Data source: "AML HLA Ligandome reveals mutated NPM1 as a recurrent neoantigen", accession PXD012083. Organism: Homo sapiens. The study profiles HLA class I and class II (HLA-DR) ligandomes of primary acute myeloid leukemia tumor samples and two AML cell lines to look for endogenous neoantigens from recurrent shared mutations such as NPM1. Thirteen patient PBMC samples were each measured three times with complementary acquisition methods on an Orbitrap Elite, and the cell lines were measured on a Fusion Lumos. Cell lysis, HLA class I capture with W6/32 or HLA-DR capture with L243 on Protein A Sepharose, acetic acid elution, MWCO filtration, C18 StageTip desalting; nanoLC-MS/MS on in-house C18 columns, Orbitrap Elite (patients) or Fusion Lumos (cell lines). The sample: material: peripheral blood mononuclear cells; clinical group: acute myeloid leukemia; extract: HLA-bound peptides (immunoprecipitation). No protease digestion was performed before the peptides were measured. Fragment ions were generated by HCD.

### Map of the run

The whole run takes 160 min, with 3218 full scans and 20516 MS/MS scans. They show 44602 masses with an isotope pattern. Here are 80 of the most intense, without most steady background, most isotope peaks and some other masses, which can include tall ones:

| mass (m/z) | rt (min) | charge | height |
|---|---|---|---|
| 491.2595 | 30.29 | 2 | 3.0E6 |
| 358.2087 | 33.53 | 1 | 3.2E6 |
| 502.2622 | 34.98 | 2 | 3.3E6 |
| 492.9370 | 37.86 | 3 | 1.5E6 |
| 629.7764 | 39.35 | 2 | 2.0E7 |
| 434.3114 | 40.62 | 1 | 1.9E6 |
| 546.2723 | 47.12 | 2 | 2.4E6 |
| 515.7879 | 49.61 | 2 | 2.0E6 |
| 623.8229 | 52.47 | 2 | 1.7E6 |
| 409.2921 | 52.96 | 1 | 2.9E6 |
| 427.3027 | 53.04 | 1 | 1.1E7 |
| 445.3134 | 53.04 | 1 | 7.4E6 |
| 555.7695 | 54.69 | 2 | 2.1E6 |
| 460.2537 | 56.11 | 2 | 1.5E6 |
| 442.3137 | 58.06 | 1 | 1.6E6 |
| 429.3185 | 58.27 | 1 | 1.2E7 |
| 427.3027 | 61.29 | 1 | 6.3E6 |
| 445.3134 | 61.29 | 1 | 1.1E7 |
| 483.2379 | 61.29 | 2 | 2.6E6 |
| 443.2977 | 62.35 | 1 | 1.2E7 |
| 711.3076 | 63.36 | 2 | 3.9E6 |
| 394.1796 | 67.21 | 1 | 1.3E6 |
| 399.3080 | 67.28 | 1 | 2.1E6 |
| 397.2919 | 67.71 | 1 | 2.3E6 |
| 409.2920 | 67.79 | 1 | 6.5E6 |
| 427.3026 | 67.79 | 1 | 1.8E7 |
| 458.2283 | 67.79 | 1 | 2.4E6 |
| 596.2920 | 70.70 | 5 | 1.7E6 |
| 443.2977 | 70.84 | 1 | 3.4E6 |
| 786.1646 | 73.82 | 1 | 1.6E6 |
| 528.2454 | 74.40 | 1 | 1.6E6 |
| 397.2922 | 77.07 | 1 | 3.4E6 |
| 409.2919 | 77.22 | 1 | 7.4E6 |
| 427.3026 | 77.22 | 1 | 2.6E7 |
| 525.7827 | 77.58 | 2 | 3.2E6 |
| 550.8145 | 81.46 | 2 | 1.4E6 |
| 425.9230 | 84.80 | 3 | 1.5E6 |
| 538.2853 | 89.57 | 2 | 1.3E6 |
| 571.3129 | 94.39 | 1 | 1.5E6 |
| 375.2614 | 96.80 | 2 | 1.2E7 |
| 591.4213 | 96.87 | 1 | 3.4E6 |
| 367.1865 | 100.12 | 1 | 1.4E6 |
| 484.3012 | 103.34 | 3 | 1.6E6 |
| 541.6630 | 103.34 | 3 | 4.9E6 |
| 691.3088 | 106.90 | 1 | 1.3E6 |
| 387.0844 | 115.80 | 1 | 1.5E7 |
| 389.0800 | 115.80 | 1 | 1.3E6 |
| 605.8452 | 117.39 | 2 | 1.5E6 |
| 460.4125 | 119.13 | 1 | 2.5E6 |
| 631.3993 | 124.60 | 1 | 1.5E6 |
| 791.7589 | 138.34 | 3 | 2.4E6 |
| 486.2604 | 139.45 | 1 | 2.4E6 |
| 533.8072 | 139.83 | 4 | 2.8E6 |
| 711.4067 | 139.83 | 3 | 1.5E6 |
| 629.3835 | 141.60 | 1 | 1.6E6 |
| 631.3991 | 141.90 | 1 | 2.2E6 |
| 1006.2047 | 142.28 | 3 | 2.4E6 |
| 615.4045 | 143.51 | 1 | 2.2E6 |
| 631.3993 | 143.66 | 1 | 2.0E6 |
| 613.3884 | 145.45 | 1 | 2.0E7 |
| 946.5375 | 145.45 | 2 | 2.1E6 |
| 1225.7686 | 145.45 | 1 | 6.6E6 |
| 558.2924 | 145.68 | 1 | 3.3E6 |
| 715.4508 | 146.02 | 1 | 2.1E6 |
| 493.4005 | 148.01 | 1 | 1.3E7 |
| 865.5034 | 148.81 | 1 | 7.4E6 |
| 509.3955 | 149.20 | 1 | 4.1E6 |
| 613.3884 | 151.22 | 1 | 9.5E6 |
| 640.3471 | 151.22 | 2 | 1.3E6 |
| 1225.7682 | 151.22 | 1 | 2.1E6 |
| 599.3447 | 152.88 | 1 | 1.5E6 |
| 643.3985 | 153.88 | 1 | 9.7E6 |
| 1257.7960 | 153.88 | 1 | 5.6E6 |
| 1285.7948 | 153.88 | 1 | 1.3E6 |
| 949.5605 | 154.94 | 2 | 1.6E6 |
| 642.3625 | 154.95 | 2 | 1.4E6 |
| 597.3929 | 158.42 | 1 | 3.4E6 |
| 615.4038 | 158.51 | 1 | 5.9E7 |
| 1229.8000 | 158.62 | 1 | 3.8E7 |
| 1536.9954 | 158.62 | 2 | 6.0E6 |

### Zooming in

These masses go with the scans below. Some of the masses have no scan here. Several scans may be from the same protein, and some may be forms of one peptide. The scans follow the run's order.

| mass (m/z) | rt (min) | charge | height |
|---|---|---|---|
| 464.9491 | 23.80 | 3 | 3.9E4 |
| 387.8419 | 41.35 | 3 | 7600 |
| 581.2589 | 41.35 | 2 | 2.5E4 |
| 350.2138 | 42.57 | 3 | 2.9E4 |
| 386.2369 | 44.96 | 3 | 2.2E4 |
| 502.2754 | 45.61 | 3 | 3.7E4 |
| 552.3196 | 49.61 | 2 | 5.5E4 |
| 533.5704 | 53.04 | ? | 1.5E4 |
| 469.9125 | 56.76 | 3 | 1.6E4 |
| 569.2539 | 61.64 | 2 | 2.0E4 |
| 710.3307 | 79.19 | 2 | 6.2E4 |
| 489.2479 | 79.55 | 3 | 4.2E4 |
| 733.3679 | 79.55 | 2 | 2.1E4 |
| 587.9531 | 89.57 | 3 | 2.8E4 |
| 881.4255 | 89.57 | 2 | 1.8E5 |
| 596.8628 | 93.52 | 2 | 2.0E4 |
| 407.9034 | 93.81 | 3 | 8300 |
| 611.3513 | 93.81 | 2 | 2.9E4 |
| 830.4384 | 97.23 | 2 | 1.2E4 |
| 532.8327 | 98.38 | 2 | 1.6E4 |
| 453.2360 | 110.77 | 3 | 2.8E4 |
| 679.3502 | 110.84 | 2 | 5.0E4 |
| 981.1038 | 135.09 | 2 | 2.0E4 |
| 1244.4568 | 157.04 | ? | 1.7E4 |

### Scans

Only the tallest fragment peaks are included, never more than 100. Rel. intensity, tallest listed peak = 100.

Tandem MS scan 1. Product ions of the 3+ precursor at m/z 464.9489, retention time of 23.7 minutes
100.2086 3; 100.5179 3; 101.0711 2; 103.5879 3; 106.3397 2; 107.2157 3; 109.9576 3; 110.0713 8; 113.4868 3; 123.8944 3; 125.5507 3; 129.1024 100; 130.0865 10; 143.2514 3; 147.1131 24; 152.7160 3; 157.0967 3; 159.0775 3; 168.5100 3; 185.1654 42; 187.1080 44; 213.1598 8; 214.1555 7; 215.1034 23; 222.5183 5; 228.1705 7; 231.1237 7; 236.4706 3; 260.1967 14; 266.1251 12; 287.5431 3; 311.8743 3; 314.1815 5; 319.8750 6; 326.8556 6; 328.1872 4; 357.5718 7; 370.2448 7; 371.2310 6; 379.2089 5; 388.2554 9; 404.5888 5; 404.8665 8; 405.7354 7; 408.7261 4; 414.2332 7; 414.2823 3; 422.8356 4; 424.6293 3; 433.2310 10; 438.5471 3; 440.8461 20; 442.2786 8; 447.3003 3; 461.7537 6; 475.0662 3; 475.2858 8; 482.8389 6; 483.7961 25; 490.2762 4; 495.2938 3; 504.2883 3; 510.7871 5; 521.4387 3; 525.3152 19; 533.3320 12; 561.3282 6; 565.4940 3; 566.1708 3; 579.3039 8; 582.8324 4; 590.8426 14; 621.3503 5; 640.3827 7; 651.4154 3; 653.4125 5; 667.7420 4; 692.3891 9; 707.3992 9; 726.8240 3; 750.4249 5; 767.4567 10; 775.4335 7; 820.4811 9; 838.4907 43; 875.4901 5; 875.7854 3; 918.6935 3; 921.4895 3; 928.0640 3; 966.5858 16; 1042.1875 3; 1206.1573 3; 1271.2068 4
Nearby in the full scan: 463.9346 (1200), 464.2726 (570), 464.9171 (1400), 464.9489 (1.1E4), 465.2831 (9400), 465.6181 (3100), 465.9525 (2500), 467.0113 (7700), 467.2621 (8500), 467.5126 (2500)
Interpreted peaks: 147.1131: y1 | 260.1967: y2 | 388.2554: y3 | 525.3152: y4 | 653.4125: y5 | 767.4567: y6 | 838.4907: y7 | 966.5858: y8 | 483.7961: y8^2 | 533.3320: y9^2 | 590.8426: y10^2 | 640.3827: y11^2 | 213.1598: b2 | 328.1872: b3 | 129.1024: y1-H2O | 130.0865: y1-NH3 | 370.2448: y3-H2O | 371.2310: y3-NH3 | 750.4249: y6-NH3 | 475.2858: y8-NH3^2 | 185.1654: a2 | 314.1815: int KAN | 379.2089: int HQI | 414.2332: int DVKA | 442.2786: int KANK | 101.0711: Imm-Q | 110.0713: Imm-H
Sequences that fit:
* IVDVKANKHQIK | firm, 99%
From: Large ribosomal subunit protein uL23 (RPL23A, P62750)

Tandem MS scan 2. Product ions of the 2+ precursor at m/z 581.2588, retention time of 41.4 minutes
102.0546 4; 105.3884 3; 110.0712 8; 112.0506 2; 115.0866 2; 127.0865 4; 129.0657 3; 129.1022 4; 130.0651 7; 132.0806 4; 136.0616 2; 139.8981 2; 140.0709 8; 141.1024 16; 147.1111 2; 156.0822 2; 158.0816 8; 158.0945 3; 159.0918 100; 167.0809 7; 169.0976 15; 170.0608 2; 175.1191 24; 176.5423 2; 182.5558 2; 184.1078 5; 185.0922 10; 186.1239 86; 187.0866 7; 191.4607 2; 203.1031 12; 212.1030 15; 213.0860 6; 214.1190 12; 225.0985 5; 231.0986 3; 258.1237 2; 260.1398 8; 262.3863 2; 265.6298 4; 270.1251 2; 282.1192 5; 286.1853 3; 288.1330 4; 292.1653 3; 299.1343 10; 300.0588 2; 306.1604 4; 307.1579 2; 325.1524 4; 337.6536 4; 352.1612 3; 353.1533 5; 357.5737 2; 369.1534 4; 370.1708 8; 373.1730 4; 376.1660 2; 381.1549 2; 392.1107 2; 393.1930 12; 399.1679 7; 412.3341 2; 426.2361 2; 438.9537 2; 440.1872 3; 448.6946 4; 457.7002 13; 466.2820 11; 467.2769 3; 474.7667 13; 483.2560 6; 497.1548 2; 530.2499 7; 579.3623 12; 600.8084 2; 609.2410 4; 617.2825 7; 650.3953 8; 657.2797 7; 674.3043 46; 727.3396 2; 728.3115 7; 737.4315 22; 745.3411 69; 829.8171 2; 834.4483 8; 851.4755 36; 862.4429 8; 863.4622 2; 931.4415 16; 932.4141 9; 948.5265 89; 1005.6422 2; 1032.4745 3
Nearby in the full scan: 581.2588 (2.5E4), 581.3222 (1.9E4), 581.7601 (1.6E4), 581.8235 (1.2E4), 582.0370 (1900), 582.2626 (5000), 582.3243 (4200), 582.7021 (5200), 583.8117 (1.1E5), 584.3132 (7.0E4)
Interpreted peaks: 175.1191: y1 | 306.1604: y2 | 393.1930: y3 | 530.2499: y4 | 617.2825: y5 | 674.3043: y6 | 337.6536: y6^2 | 745.3411: y7 | 373.1730: y7^2 | 1032.4745: y9 | 231.0986: b2 | 158.0945: y1-NH3 | 376.1660: y3-NH3 | 657.2797: y6-NH3 | 727.3396: y7-H2O | 728.3115: y7-NH3 | 457.7002: y8-NH3^2 | 213.0860: b2-H2O | 399.1679: b3-H2O | 102.0546: a1 | 203.1031: a2 | 282.1192: int GSH | 369.1534: int GSHS | 110.0712: Imm-H | 159.0918: Imm-W
Sequences that fit:
* ETWAGSHSMR | firm, 99%
From: HLA class I histocompatibility antigen, B alpha chain (HLA-B, P01889) (or a close relative)
Apparently also in the isolation window: NVPNSAIYKR/2 at m/z 581.32, with 214.1190: b2 | 579.3623: y4 | 650.3953: y5 | 737.4315: y6 | 851.4755: y7 | 948.5265: y8

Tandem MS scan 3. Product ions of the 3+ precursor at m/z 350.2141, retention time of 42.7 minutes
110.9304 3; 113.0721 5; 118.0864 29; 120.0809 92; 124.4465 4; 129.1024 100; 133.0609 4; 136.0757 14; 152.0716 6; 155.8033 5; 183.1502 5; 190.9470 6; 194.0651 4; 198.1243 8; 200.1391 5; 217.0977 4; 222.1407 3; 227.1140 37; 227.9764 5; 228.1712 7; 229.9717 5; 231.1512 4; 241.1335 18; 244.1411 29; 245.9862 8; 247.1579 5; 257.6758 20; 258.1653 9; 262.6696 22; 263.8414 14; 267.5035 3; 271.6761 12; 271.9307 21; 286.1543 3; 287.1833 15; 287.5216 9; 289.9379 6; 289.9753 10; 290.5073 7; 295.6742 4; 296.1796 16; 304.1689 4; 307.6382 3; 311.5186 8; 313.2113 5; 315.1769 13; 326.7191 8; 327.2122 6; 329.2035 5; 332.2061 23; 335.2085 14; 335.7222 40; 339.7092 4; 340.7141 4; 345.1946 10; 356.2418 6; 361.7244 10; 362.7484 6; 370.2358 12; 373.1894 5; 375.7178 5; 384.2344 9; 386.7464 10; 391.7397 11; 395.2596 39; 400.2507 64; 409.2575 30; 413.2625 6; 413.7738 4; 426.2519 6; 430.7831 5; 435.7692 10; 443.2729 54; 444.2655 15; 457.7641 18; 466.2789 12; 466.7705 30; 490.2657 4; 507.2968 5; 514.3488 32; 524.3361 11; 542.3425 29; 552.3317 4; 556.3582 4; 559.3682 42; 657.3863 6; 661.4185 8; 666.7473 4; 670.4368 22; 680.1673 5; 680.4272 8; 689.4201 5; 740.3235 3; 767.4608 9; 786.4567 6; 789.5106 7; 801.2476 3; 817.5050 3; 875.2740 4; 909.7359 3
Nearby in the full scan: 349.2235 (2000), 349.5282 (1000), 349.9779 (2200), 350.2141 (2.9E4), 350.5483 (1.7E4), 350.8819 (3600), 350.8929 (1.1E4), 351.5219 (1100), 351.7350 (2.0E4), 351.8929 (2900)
Interpreted peaks: 118.0864: y1 | 507.2968: y4 | 244.1411: b2 | 315.1769: b3 | 443.2729: b4 | 222.1407: b4^2 | 542.3425: b5 | 271.6761: b5^2 | 670.4368: b6 | 335.7222: b6^2 | 817.5050: b7 | 409.2575: b7^2 | 466.2789: b8^2 | 490.2657: y4-NH3 | 227.1140: b2-NH3 | 426.2519: b4-NH3 | 524.3361: b5-H2O | 262.6696: b5-H2O^2 | 326.7191: b6-H2O^2 | 327.2122: b6-NH3^2 | 400.2507: b7-H2O^2 | 457.7641: b8-NH3^2 | 287.1833: a3 | 514.3488: a5 | 789.5106: a7 | 200.1391: int AK | 228.1712: int KV | 356.2418: int RAK | 120.0809: Imm-F
Sequences that fit:
* SRAKVKFNV | firm, 99%
From: Nucleolar protein 56 (NOP56, O00567)

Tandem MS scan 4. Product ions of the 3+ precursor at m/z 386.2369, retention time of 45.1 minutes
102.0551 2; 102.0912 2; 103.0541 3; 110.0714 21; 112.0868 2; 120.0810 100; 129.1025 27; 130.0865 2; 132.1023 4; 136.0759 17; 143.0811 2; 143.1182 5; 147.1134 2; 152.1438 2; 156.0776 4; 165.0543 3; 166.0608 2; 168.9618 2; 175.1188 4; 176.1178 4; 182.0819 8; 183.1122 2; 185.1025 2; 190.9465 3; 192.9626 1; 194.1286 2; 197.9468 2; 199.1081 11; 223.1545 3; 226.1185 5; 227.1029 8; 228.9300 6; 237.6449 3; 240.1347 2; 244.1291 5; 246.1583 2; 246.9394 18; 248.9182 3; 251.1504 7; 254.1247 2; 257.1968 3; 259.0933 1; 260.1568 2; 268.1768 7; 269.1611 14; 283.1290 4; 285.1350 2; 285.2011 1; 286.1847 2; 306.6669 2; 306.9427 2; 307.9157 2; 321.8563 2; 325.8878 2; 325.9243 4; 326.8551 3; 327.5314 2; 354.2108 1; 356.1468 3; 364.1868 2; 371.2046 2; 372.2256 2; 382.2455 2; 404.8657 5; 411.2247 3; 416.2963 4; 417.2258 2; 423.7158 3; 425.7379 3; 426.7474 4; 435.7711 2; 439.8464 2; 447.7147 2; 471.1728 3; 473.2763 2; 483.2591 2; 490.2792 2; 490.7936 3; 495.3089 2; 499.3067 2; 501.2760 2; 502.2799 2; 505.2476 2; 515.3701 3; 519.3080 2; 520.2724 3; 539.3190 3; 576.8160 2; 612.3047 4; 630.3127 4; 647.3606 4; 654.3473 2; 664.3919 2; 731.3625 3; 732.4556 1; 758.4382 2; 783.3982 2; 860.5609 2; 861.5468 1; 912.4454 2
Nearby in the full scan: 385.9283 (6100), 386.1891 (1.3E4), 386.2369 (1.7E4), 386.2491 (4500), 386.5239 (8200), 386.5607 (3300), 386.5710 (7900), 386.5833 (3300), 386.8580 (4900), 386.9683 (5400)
Interpreted peaks: 132.1023: y1 | 269.1611: y2 | 382.2455: y3 | 285.2011: b2 | 519.3080: b4 | 260.1568: b4^2 | 647.3606: b5 | 354.2108: y6-H2O^2 | 268.1768: b2-NH3 | 502.2799: b4-NH3 | 251.1504: b4-H2O^2 | 758.4382: b6-NH3 | 435.7711: b7-H2O^2 | 110.0714: Imm-H | 112.0868: Imm-R-NH3 | 120.0810: Imm-F
Sequences that fit:
* KRFSQKIHL | firm, 99%
From: Zinc finger protein 467 (ZNF467, Q7Z7K2)

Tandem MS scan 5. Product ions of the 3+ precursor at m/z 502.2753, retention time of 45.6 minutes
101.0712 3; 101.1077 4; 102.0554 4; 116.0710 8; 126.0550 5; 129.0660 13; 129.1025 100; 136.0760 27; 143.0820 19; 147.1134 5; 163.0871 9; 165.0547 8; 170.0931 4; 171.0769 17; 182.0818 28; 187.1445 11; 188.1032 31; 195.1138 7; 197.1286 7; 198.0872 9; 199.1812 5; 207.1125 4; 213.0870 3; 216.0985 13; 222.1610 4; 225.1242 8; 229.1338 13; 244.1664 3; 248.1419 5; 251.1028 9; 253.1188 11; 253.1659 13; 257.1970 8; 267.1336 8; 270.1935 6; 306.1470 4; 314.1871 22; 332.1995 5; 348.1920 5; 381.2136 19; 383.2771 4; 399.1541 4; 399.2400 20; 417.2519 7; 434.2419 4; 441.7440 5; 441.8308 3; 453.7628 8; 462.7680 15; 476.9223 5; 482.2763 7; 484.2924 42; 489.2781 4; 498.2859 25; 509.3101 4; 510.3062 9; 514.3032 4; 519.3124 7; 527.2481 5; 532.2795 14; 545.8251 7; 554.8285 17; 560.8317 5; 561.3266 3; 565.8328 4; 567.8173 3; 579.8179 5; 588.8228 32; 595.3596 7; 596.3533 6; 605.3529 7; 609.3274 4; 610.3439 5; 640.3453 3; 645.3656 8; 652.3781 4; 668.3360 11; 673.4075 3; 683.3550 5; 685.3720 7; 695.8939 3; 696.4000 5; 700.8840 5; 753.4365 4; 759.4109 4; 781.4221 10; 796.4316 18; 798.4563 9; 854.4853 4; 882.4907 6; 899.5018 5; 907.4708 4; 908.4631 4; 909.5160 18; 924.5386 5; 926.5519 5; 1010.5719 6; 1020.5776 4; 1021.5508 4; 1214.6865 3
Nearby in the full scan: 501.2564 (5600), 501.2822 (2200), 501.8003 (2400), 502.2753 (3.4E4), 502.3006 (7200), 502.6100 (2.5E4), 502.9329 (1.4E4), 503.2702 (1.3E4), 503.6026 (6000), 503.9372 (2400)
Interpreted peaks: 182.0818: y1 | 253.1188: y2 | 381.2136: y3 | 509.3101: y4 | 348.1920: y6^2 | 532.2795: y9^2 | 588.8228: y10^2 | 645.3656: y11^2 | 695.8939: y12^2 | 216.0985: b2 | 434.2419: b8^2 | 579.8179: y10-H2O^2 | 198.0872: b2-H2O | 188.1032: a2 | 383.2771: int LIR | 399.1541: int PDGE | 482.2763: int IRPD | 527.2481: int PDGEK | 101.1077: Imm-K | 102.0554: Imm-E | 136.0760: Imm-Y | 696.4000: y12^2 M+1
Sequences that fit:
* NTLIRPDGEKKAY | firm, 99%
From: Large ribosomal subunit protein uL23 (RPL23A, P62750)

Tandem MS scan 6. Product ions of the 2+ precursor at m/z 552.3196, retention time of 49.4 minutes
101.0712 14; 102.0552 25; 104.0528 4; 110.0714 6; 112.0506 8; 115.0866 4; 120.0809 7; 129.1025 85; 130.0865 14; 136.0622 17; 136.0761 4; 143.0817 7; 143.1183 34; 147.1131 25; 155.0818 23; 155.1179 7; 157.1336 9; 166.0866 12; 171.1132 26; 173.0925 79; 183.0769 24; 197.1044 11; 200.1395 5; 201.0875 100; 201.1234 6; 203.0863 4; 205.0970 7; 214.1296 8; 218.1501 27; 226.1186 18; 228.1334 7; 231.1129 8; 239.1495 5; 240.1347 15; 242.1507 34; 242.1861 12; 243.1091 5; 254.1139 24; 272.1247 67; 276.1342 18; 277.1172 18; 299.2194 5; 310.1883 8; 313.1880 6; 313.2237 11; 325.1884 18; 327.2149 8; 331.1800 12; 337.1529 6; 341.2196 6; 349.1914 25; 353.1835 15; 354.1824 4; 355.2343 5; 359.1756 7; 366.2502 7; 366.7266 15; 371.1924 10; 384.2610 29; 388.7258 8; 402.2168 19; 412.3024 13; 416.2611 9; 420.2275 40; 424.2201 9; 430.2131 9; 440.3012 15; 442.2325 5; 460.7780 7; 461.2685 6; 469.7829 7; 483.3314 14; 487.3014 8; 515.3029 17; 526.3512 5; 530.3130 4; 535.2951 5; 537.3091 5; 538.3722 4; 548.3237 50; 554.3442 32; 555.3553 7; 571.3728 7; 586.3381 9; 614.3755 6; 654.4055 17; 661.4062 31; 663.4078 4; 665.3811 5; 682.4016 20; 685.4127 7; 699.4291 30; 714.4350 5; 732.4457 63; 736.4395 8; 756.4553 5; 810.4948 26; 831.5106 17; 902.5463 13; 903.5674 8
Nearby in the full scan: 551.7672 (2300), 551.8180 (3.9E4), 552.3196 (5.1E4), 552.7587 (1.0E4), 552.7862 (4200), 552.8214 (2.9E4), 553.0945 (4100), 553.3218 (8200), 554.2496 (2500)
Interpreted peaks: 166.0866: y1 | 214.1296: b2 | 327.2149: b3 | 440.3012: b4 | 554.3442: b5 | 682.4016: b6 | 810.4948: b7 | 469.7829: b8^2 | 276.1342: y2-H2O | 277.1172: y2-NH3 | 515.3029: y8-NH3^2 | 197.1044: b2-NH3 | 310.1883: b3-NH3 | 537.3091: b5-NH3 | 665.3811: b6-NH3 | 460.7780: b8-H2O^2 | 461.2685: b8-NH3^2 | 299.2194: a3 | 412.3024: a4 | 526.3512: a5 | 654.4055: a6 | 101.0712: Imm-Q | 120.0809: Imm-F
Sequences that fit:
* GRIINQKQF | good, 90%
From: Aldehyde dehydrogenase family 3 member B1 (ALDH3B1, P43353)

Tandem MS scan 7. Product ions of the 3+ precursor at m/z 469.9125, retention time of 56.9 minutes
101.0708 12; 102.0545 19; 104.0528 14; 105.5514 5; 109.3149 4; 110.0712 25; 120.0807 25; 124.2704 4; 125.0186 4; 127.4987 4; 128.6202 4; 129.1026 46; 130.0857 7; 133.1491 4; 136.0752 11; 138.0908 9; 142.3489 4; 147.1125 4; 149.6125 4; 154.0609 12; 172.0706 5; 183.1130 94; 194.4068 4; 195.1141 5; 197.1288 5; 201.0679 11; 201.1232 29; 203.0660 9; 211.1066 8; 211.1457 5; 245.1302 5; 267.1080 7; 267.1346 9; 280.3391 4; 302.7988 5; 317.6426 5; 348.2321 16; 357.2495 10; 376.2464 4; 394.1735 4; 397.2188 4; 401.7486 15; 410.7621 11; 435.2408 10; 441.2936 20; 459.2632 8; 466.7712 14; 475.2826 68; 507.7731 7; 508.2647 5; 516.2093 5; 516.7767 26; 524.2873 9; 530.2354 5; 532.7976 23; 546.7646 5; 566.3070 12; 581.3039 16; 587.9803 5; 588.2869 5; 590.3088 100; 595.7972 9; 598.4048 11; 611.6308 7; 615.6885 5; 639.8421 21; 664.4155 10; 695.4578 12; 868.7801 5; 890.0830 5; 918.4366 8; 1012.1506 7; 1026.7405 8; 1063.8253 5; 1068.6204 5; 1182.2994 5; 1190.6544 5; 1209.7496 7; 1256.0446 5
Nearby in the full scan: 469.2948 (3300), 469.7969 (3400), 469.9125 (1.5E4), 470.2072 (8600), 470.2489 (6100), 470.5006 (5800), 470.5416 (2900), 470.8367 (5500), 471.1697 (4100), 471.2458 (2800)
Interpreted peaks: 267.1346: y2 | 664.4155: y5 | 410.7621: y6^2 | 475.2826: y7^2 | 532.7976: y8^2 | 590.3088: y9^2 | 639.8421: y10^2 | 466.7712: y7-NH3^2 | 524.2873: y8-NH3^2 | 581.3039: y9-H2O^2 | 211.1066: b2-H2O | 102.0545: a1 | 201.1232: a2 | 516.2093: int DDER | 120.0807: Imm-F
Sequences that fit:
* EVDDERKLRTF | firm, 99%
From: Small ribosomal subunit protein eS6 (RPS6, P62753)

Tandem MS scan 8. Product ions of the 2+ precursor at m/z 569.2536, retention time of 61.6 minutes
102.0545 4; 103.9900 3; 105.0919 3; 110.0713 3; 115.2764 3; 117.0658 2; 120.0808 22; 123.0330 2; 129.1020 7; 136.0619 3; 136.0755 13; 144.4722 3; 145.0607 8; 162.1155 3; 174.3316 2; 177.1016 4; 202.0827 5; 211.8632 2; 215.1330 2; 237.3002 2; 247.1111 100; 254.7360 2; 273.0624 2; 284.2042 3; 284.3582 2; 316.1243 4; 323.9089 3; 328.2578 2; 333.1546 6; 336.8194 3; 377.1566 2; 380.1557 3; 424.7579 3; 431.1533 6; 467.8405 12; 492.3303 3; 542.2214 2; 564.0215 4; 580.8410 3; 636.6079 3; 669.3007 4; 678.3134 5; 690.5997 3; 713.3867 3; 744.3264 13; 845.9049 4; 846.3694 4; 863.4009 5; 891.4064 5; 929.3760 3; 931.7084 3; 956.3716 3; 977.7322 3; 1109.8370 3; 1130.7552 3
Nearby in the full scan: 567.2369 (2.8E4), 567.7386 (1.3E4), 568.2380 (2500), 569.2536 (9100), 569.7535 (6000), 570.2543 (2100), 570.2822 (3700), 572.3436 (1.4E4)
Interpreted peaks: 247.1111: y2 | 145.0607: b2 | 202.0827: b3 | 316.1243: b4 | 431.1533: b5 | 744.3264: b8 | 891.4064: b9 | 542.2214: b6-NH3 | 669.3007: b7-H2O | 117.0658: a2 | 863.4009: a9 | 333.1546: int QGF | 120.0808: Imm-F
Sequences that fit:
* SGGNDKQGFPM | firm, 99%
From: Small ribosomal subunit protein eS6 (RPS6, P62753)

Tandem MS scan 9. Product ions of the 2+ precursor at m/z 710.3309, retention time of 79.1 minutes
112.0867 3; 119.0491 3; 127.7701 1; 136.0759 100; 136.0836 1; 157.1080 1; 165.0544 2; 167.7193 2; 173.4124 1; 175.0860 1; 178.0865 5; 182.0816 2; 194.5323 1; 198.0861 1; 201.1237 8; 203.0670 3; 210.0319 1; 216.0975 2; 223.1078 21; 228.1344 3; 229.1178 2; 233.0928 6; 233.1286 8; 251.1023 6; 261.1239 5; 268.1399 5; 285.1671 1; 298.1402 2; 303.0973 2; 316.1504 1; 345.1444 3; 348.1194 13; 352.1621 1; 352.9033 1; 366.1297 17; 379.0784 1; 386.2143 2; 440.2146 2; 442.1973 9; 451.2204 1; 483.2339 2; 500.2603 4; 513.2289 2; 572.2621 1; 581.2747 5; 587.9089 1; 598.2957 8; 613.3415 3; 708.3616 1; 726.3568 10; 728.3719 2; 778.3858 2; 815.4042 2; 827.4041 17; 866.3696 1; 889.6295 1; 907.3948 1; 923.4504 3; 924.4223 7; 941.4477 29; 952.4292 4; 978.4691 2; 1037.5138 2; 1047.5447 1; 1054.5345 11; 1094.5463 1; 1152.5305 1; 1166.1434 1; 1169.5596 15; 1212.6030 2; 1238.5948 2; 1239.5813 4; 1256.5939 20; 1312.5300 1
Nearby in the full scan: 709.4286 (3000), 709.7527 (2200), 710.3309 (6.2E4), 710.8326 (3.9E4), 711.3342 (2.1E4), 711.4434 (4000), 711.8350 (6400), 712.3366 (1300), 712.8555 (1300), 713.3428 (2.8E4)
Interpreted peaks: 182.0816: y1 | 345.1444: y2 | 442.1973: y3 | 598.2957: y4 | 726.3568: y5 | 827.4041: y6 | 941.4477: y7 | 1054.5345: y8 | 1169.5596: y9 | 1256.5939: y10 | 251.1023: b2 | 366.1297: b3 | 978.4691: b8 | 581.2747: y4-NH3 | 924.4223: y7-NH3 | 1037.5138: y8-NH3 | 1152.5305: y9-NH3 | 233.0928: b2-H2O | 348.1194: b3-H2O | 223.1078: a2 | 198.0861: int NT-H2O | 201.1237: int DL-CO | 203.0670: int SD | 216.0975: int NT | 228.1344: int LN | 229.1178: int DL | 233.1286: int PY-CO | 261.1239: int PY | 285.1671: int QR | 298.1402: int SDL-H2O | 316.1504: int SDL | 386.2143: int TQR | 500.2603: int NTQR | 112.0867: Imm-R-NH3 | 136.0759: Imm-Y
Sequences that fit:
* YSDLNTQRPYY | firm, 99%
From: TYRO protein tyrosine kinase-binding protein (TYROBP, O43914)

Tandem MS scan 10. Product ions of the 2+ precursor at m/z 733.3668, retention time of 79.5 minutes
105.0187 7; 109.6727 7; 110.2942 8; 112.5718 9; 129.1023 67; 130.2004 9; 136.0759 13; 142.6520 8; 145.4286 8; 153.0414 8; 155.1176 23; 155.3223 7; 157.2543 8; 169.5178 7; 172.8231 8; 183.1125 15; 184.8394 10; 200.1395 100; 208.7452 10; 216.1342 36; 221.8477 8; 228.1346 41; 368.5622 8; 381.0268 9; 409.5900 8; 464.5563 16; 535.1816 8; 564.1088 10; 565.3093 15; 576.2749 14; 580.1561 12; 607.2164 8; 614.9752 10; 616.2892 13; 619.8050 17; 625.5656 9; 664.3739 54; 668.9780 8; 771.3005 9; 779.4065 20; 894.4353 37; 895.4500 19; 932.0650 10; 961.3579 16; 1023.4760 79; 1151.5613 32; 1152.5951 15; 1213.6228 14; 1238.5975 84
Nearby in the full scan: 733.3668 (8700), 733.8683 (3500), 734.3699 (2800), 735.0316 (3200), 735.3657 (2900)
Interpreted peaks: 565.3093: y4 | 664.3739: y5 | 779.4065: y6 | 894.4353: y7 | 1023.4760: y8 | 1151.5613: y9 | 1238.5975: y10 | 619.8050: y10^2 | 228.1346: b2 | 200.1395: a2 | 216.1342: int SK | 136.0759: Imm-Y
Sequences that fit:
* NLSKEDDVRQYV | firm, 99%
From: Small ribosomal subunit protein eS6 (RPS6, P62753)

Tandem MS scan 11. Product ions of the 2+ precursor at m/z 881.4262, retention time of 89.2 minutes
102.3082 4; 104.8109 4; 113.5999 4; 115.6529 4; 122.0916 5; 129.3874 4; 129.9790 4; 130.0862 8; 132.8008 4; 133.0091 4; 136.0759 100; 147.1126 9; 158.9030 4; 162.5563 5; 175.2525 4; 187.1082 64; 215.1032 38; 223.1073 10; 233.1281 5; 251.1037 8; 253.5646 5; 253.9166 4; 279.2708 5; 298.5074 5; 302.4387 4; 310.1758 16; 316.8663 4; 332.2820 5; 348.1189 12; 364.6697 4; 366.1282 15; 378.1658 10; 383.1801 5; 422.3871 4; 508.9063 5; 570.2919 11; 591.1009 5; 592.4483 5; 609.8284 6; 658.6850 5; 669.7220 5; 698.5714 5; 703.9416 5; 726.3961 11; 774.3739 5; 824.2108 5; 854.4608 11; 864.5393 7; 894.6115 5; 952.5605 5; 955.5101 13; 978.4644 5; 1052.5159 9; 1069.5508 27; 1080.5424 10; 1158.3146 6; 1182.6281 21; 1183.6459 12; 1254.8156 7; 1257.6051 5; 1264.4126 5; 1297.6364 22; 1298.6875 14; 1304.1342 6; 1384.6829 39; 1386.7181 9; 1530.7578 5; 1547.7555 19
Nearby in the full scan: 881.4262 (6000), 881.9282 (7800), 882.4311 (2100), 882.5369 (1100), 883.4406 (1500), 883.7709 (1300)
Interpreted peaks: 147.1126: y1 | 310.1758: y2 | 570.2919: y4 | 726.3961: y5 | 854.4608: y6 | 955.5101: y7 | 1069.5508: y8 | 1182.6281: y9 | 1297.6364: y10 | 1384.6829: y11 | 1547.7555: y12 | 774.3739: y12^2 | 215.1032: b2 | 378.1658: b3 | 130.0862: y1-NH3 | 1052.5159: y8-NH3 | 187.1082: a2 | 223.1073: int YS-CO | 251.1037: int YS | 348.1189: int YSD-H2O | 366.1282: int YSD | 136.0759: Imm-Y
Sequences that fit:
* DVYSDLNTQRPYYK | firm, 99%
From: TYRO protein tyrosine kinase-binding protein (TYROBP, O43914)

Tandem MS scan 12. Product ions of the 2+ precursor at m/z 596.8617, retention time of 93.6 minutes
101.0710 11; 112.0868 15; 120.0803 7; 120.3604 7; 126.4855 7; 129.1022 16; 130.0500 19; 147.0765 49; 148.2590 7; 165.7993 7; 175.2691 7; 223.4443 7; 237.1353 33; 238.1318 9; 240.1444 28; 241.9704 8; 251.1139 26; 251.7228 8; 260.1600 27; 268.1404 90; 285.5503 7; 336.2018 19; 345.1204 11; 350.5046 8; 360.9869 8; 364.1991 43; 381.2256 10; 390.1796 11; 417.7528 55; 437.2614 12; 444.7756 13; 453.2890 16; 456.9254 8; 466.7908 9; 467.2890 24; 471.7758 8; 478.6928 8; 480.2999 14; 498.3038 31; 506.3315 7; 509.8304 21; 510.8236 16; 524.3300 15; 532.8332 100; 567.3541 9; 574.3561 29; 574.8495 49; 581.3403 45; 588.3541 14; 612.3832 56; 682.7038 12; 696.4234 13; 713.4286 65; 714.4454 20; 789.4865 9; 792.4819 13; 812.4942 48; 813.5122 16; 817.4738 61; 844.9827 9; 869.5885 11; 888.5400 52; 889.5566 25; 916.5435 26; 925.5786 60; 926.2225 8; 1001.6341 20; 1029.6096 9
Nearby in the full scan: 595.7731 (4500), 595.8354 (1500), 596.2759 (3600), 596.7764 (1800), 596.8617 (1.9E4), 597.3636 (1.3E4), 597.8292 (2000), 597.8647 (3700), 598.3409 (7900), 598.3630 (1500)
Interpreted peaks: 147.0765: y1 | 260.1600: y2 | 612.3832: y5 | 713.4286: y6 | 812.4942: y7 | 925.5786: y8 | 268.1404: b2 | 381.2256: b3 | 480.2999: b4 | 581.3403: b5 | 417.7528: b7^2 | 467.2890: b8^2 | 130.0500: y1-NH3 | 498.3038: y4-NH3 | 532.8332: y9-NH3^2 | 251.1139: b2-NH3 | 364.1991: b3-NH3 | 817.4738: b7-NH3 | 916.5435: b8-NH3 | 1029.6096: b9-NH3 | 240.1444: a2 | 588.3541: precursor-NH3^2 | 101.0710: Imm-Q | 112.0868: Imm-R-NH3
Sequences that fit:
* (pyro)-QRLVTPRVLQ | firm, 99%
From: Small ribosomal subunit protein eS6 (RPS6, P62753)

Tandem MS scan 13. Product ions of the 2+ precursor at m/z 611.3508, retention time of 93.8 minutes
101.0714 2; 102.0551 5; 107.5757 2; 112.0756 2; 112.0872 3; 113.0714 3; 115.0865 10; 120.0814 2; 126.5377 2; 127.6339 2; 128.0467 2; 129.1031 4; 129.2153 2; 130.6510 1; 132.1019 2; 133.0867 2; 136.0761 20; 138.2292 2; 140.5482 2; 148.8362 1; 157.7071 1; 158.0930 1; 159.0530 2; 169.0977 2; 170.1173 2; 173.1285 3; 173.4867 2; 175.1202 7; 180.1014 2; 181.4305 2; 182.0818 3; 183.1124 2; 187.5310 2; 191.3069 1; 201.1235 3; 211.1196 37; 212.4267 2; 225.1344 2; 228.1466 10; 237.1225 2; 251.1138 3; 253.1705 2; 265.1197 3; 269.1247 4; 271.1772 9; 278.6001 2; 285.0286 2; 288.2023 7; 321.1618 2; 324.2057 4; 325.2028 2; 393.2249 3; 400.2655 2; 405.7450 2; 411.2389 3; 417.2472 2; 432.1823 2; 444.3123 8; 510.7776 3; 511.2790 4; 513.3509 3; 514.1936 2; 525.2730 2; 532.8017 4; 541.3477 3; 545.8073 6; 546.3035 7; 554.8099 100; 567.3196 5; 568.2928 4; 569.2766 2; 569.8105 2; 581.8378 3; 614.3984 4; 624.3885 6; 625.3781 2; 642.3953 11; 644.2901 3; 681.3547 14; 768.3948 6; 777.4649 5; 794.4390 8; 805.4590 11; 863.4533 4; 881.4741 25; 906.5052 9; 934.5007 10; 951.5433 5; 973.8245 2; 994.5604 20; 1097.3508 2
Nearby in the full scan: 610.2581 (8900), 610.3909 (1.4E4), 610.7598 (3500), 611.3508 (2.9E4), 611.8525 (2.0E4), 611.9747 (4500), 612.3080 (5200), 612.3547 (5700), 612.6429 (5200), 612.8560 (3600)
Interpreted peaks: 132.1019: y1 | 288.2023: y2 | 417.2472: y3 | 681.3547: y5 | 794.4390: y6 | 881.4741: y7 | 994.5604: y8 | 228.1466: b2 | 541.3477: b5 | 271.1772: b5^2 | 642.3953: b6 | 805.4590: b7 | 934.5007: b8 | 545.8073: b9^2 | 567.3196: y9-NH3^2 | 211.1196: b2-NH3 | 324.2057: b3-NH3 | 411.2389: b4-NH3 | 624.3885: b6-H2O | 513.3509: a5 | 614.3984: a6 | 777.4649: a7 | 906.5052: a8 | 173.1285: int LS-CO | 183.1124: int LS-H2O | 201.1235: int LS | 237.1225: int TY-CO | 265.1197: int TY | 102.0551: Imm-E | 112.0872: Imm-R-NH3 | 136.0761: Imm-Y
Sequences that fit:
* ARLSLTYERL | firm, 99%
From: V-type proton ATPase subunit S1 (ATP6AP1, Q15904)

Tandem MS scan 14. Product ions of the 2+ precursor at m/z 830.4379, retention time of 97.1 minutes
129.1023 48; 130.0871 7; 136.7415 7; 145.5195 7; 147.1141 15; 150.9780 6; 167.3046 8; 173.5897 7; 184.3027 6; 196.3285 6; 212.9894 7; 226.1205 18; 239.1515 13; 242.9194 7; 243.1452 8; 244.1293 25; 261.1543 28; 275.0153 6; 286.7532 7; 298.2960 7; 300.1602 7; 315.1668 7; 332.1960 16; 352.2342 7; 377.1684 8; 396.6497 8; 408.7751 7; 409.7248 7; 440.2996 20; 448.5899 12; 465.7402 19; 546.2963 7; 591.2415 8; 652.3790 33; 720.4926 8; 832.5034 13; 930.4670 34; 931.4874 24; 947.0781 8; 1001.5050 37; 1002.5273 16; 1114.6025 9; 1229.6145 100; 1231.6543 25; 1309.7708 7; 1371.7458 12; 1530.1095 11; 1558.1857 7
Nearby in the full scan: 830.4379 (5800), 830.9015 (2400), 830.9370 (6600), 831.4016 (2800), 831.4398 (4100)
Interpreted peaks: 147.1141: y1 | 261.1543: y2 | 332.1960: y3 | 546.2963: y5 | 440.2996: b4 | 652.3790: b6 | 930.4670: b8 | 465.7402: b8^2 | 1001.5050: b9 | 1114.6025: b10 | 1229.6145: b11 | 129.1023: y1-H2O | 130.0871: y1-NH3 | 243.1452: y2-H2O | 244.1293: y2-NH3 | 315.1668: y3-NH3 | 239.1515: b2-NH3 | 352.2342: b3-NH3
Sequences that fit:
* VRLAPDYDALDVANK | firm, 99%
From: Large ribosomal subunit protein uL23 (RPL23A, P62750)

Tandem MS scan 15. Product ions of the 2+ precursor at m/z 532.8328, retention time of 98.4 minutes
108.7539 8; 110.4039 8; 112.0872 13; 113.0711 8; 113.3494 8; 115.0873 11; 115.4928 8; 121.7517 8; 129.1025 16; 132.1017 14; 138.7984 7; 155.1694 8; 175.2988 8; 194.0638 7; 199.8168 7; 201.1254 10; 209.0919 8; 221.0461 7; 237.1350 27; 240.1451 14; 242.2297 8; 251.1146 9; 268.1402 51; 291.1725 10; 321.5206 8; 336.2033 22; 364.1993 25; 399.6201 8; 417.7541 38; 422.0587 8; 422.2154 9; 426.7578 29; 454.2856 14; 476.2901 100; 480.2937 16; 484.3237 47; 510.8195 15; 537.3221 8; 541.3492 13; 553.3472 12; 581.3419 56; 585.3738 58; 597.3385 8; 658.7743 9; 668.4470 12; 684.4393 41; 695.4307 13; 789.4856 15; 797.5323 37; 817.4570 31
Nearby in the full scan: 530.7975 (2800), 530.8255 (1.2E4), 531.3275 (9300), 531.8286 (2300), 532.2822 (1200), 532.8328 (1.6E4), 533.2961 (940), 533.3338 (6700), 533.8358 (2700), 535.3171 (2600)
Relative to scan 12, the neutral mass is about 128.06 Da lighter. Shared peaks include that scan's b2, b4, b5 and b7^2. Moved by the same mass: scan 12's y2 to 132.1017 (y1 here), y5 to 484.3237 (y4 here), y6 to 585.3738 (y5 here), y7 to 684.4393 (y6 here), y8 to 797.5323 (y7 here).
Interpreted peaks: 132.1017: y1 | 484.3237: y4 | 585.3738: y5 | 684.4393: y6 | 797.5323: y7 | 268.1402: b2 | 480.2937: b4 | 581.3419: b5 | 291.1725: b5^2 | 417.7541: b7^2 | 251.1146: b2-NH3 | 364.1993: b3-NH3 | 240.1451: a2 | 553.3472: a5 | 201.1254: int VT | 112.0872: Imm-R-NH3
Sequences that fit:
* (pyro)-QRLVTPRVL | firm, 99%
From: Small ribosomal subunit protein eS6 (RPS6, P62753)

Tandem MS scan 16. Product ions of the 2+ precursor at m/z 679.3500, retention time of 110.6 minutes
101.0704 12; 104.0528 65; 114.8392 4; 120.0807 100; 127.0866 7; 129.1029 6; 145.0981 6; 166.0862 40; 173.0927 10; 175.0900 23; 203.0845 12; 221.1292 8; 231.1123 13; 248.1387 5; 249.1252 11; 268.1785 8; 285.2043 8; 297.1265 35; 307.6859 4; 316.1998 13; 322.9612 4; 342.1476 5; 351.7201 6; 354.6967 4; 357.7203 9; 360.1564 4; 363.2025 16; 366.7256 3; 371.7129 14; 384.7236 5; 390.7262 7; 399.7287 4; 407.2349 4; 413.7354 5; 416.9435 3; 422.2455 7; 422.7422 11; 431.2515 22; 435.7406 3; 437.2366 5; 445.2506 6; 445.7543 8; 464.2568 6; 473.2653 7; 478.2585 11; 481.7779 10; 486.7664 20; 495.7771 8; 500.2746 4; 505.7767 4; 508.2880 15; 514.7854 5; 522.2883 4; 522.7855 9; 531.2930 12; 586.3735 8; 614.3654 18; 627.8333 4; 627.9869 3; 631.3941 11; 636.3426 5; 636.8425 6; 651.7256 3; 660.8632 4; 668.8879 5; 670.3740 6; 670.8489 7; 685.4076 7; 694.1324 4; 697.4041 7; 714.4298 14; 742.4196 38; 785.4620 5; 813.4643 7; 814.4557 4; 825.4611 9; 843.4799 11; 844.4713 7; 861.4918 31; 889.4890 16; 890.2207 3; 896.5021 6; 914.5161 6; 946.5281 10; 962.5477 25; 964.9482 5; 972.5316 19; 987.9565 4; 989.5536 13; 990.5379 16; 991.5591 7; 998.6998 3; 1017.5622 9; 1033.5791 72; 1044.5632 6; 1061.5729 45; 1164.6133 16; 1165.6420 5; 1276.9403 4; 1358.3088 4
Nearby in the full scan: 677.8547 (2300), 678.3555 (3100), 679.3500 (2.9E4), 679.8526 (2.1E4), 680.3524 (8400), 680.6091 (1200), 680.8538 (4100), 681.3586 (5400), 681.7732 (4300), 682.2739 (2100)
Interpreted peaks: 166.0862: y1 | 297.1265: y2 | 285.2043: b2 | 614.3654: b5 | 307.6859: b5^2 | 742.4196: b6 | 371.7129: b6^2 | 889.4890: b7 | 445.2506: b7^2 | 990.5379: b8 | 495.7771: b8^2 | 1061.5729: b9 | 531.2930: b9^2 | 268.1785: b2-NH3 | 363.2025: b6-NH3^2 | 972.5316: b8-H2O | 486.7664: b8-H2O^2 | 1044.5632: b9-NH3 | 522.2883: b9-H2O^2 | 522.7855: b9-NH3^2 | 714.4298: a6 | 861.4918: a7 | 962.5477: a8 | 1033.5791: a9 | 670.8489: precursor-NH3^2 | 145.0981: int TA-CO | 173.0927: int TA | 175.0900: int AM-CO | 203.0845: int AM | 221.1292: int FT-CO | 231.1123: int FT-H2O | 249.1252: int FT | 101.0704: Imm-Q | 104.0528: Imm-M | 120.0807: Imm-F
Sequences that fit:
* KRISEQFTAMF | firm, 99%
From: Tubulin beta chain (TUBB, P07437) (or a close relative)

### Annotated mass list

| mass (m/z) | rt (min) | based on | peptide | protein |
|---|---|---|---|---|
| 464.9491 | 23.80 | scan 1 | IVDVKANKHQIK | RPL23A |
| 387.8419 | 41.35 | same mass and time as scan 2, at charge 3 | ETWAGSHSMR | HLA-B (or a close relative) |
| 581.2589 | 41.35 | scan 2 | ETWAGSHSMR | HLA-B (or a close relative) |
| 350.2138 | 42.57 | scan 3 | SRAKVKFNV | NOP56 |
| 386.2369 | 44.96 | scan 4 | KRFSQKIHL | ZNF467 |
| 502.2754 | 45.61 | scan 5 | NTLIRPDGEKKAY | RPL23A |
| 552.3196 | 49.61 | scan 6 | GRIINQKQF | ALDH3B1 |
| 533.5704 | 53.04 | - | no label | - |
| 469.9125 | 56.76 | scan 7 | EVDDERKLRTF | RPS6 |
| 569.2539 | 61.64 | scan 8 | SGGNDKQGFPM | RPS6 |
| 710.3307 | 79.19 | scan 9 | YSDLNTQRPYY | TYROBP |
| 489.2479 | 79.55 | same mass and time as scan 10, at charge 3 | NLSKEDDVRQYV | RPS6 |
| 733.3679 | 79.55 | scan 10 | NLSKEDDVRQYV | RPS6 |
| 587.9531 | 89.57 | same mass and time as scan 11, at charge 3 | DVYSDLNTQRPYYK | TYROBP |
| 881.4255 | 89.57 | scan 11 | DVYSDLNTQRPYYK | TYROBP |
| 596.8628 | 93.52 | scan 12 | (pyro)-QRLVTPRVLQ | RPS6 |
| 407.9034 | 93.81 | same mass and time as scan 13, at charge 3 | ARLSLTYERL | ATP6AP1 |
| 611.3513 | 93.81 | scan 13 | ARLSLTYERL | ATP6AP1 |
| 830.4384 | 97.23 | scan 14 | VRLAPDYDALDVANK | RPL23A |
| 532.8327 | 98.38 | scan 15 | (pyro)-QRLVTPRVL | RPS6 |
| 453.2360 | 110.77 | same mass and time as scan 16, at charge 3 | KRISEQFTAMF | TUBB (or a close relative) |
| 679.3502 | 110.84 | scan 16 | KRISEQFTAMF | TUBB (or a close relative) |
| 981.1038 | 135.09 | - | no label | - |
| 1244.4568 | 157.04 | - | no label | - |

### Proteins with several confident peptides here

- Scans 1, 5 and 14: 3 peptides of Large ribosomal subunit protein uL23 (RPL23A, P62750). These scans cover residues 99-110 and 125-152 of its 156 residues.
- Scans 7, 8, 10, 12 and 15: 5 peptides of Small ribosomal subunit protein eS6 (RPS6, P62753). These scans cover residues 17-27, 53-63, 146-157 and 177-186 of its 249 residues.
- Scans 9 and 11: 2 peptides of TYRO protein tyrosine kinase-binding protein (TYROBP, O43914). These scans cover residues 100-113 of its 113 residues.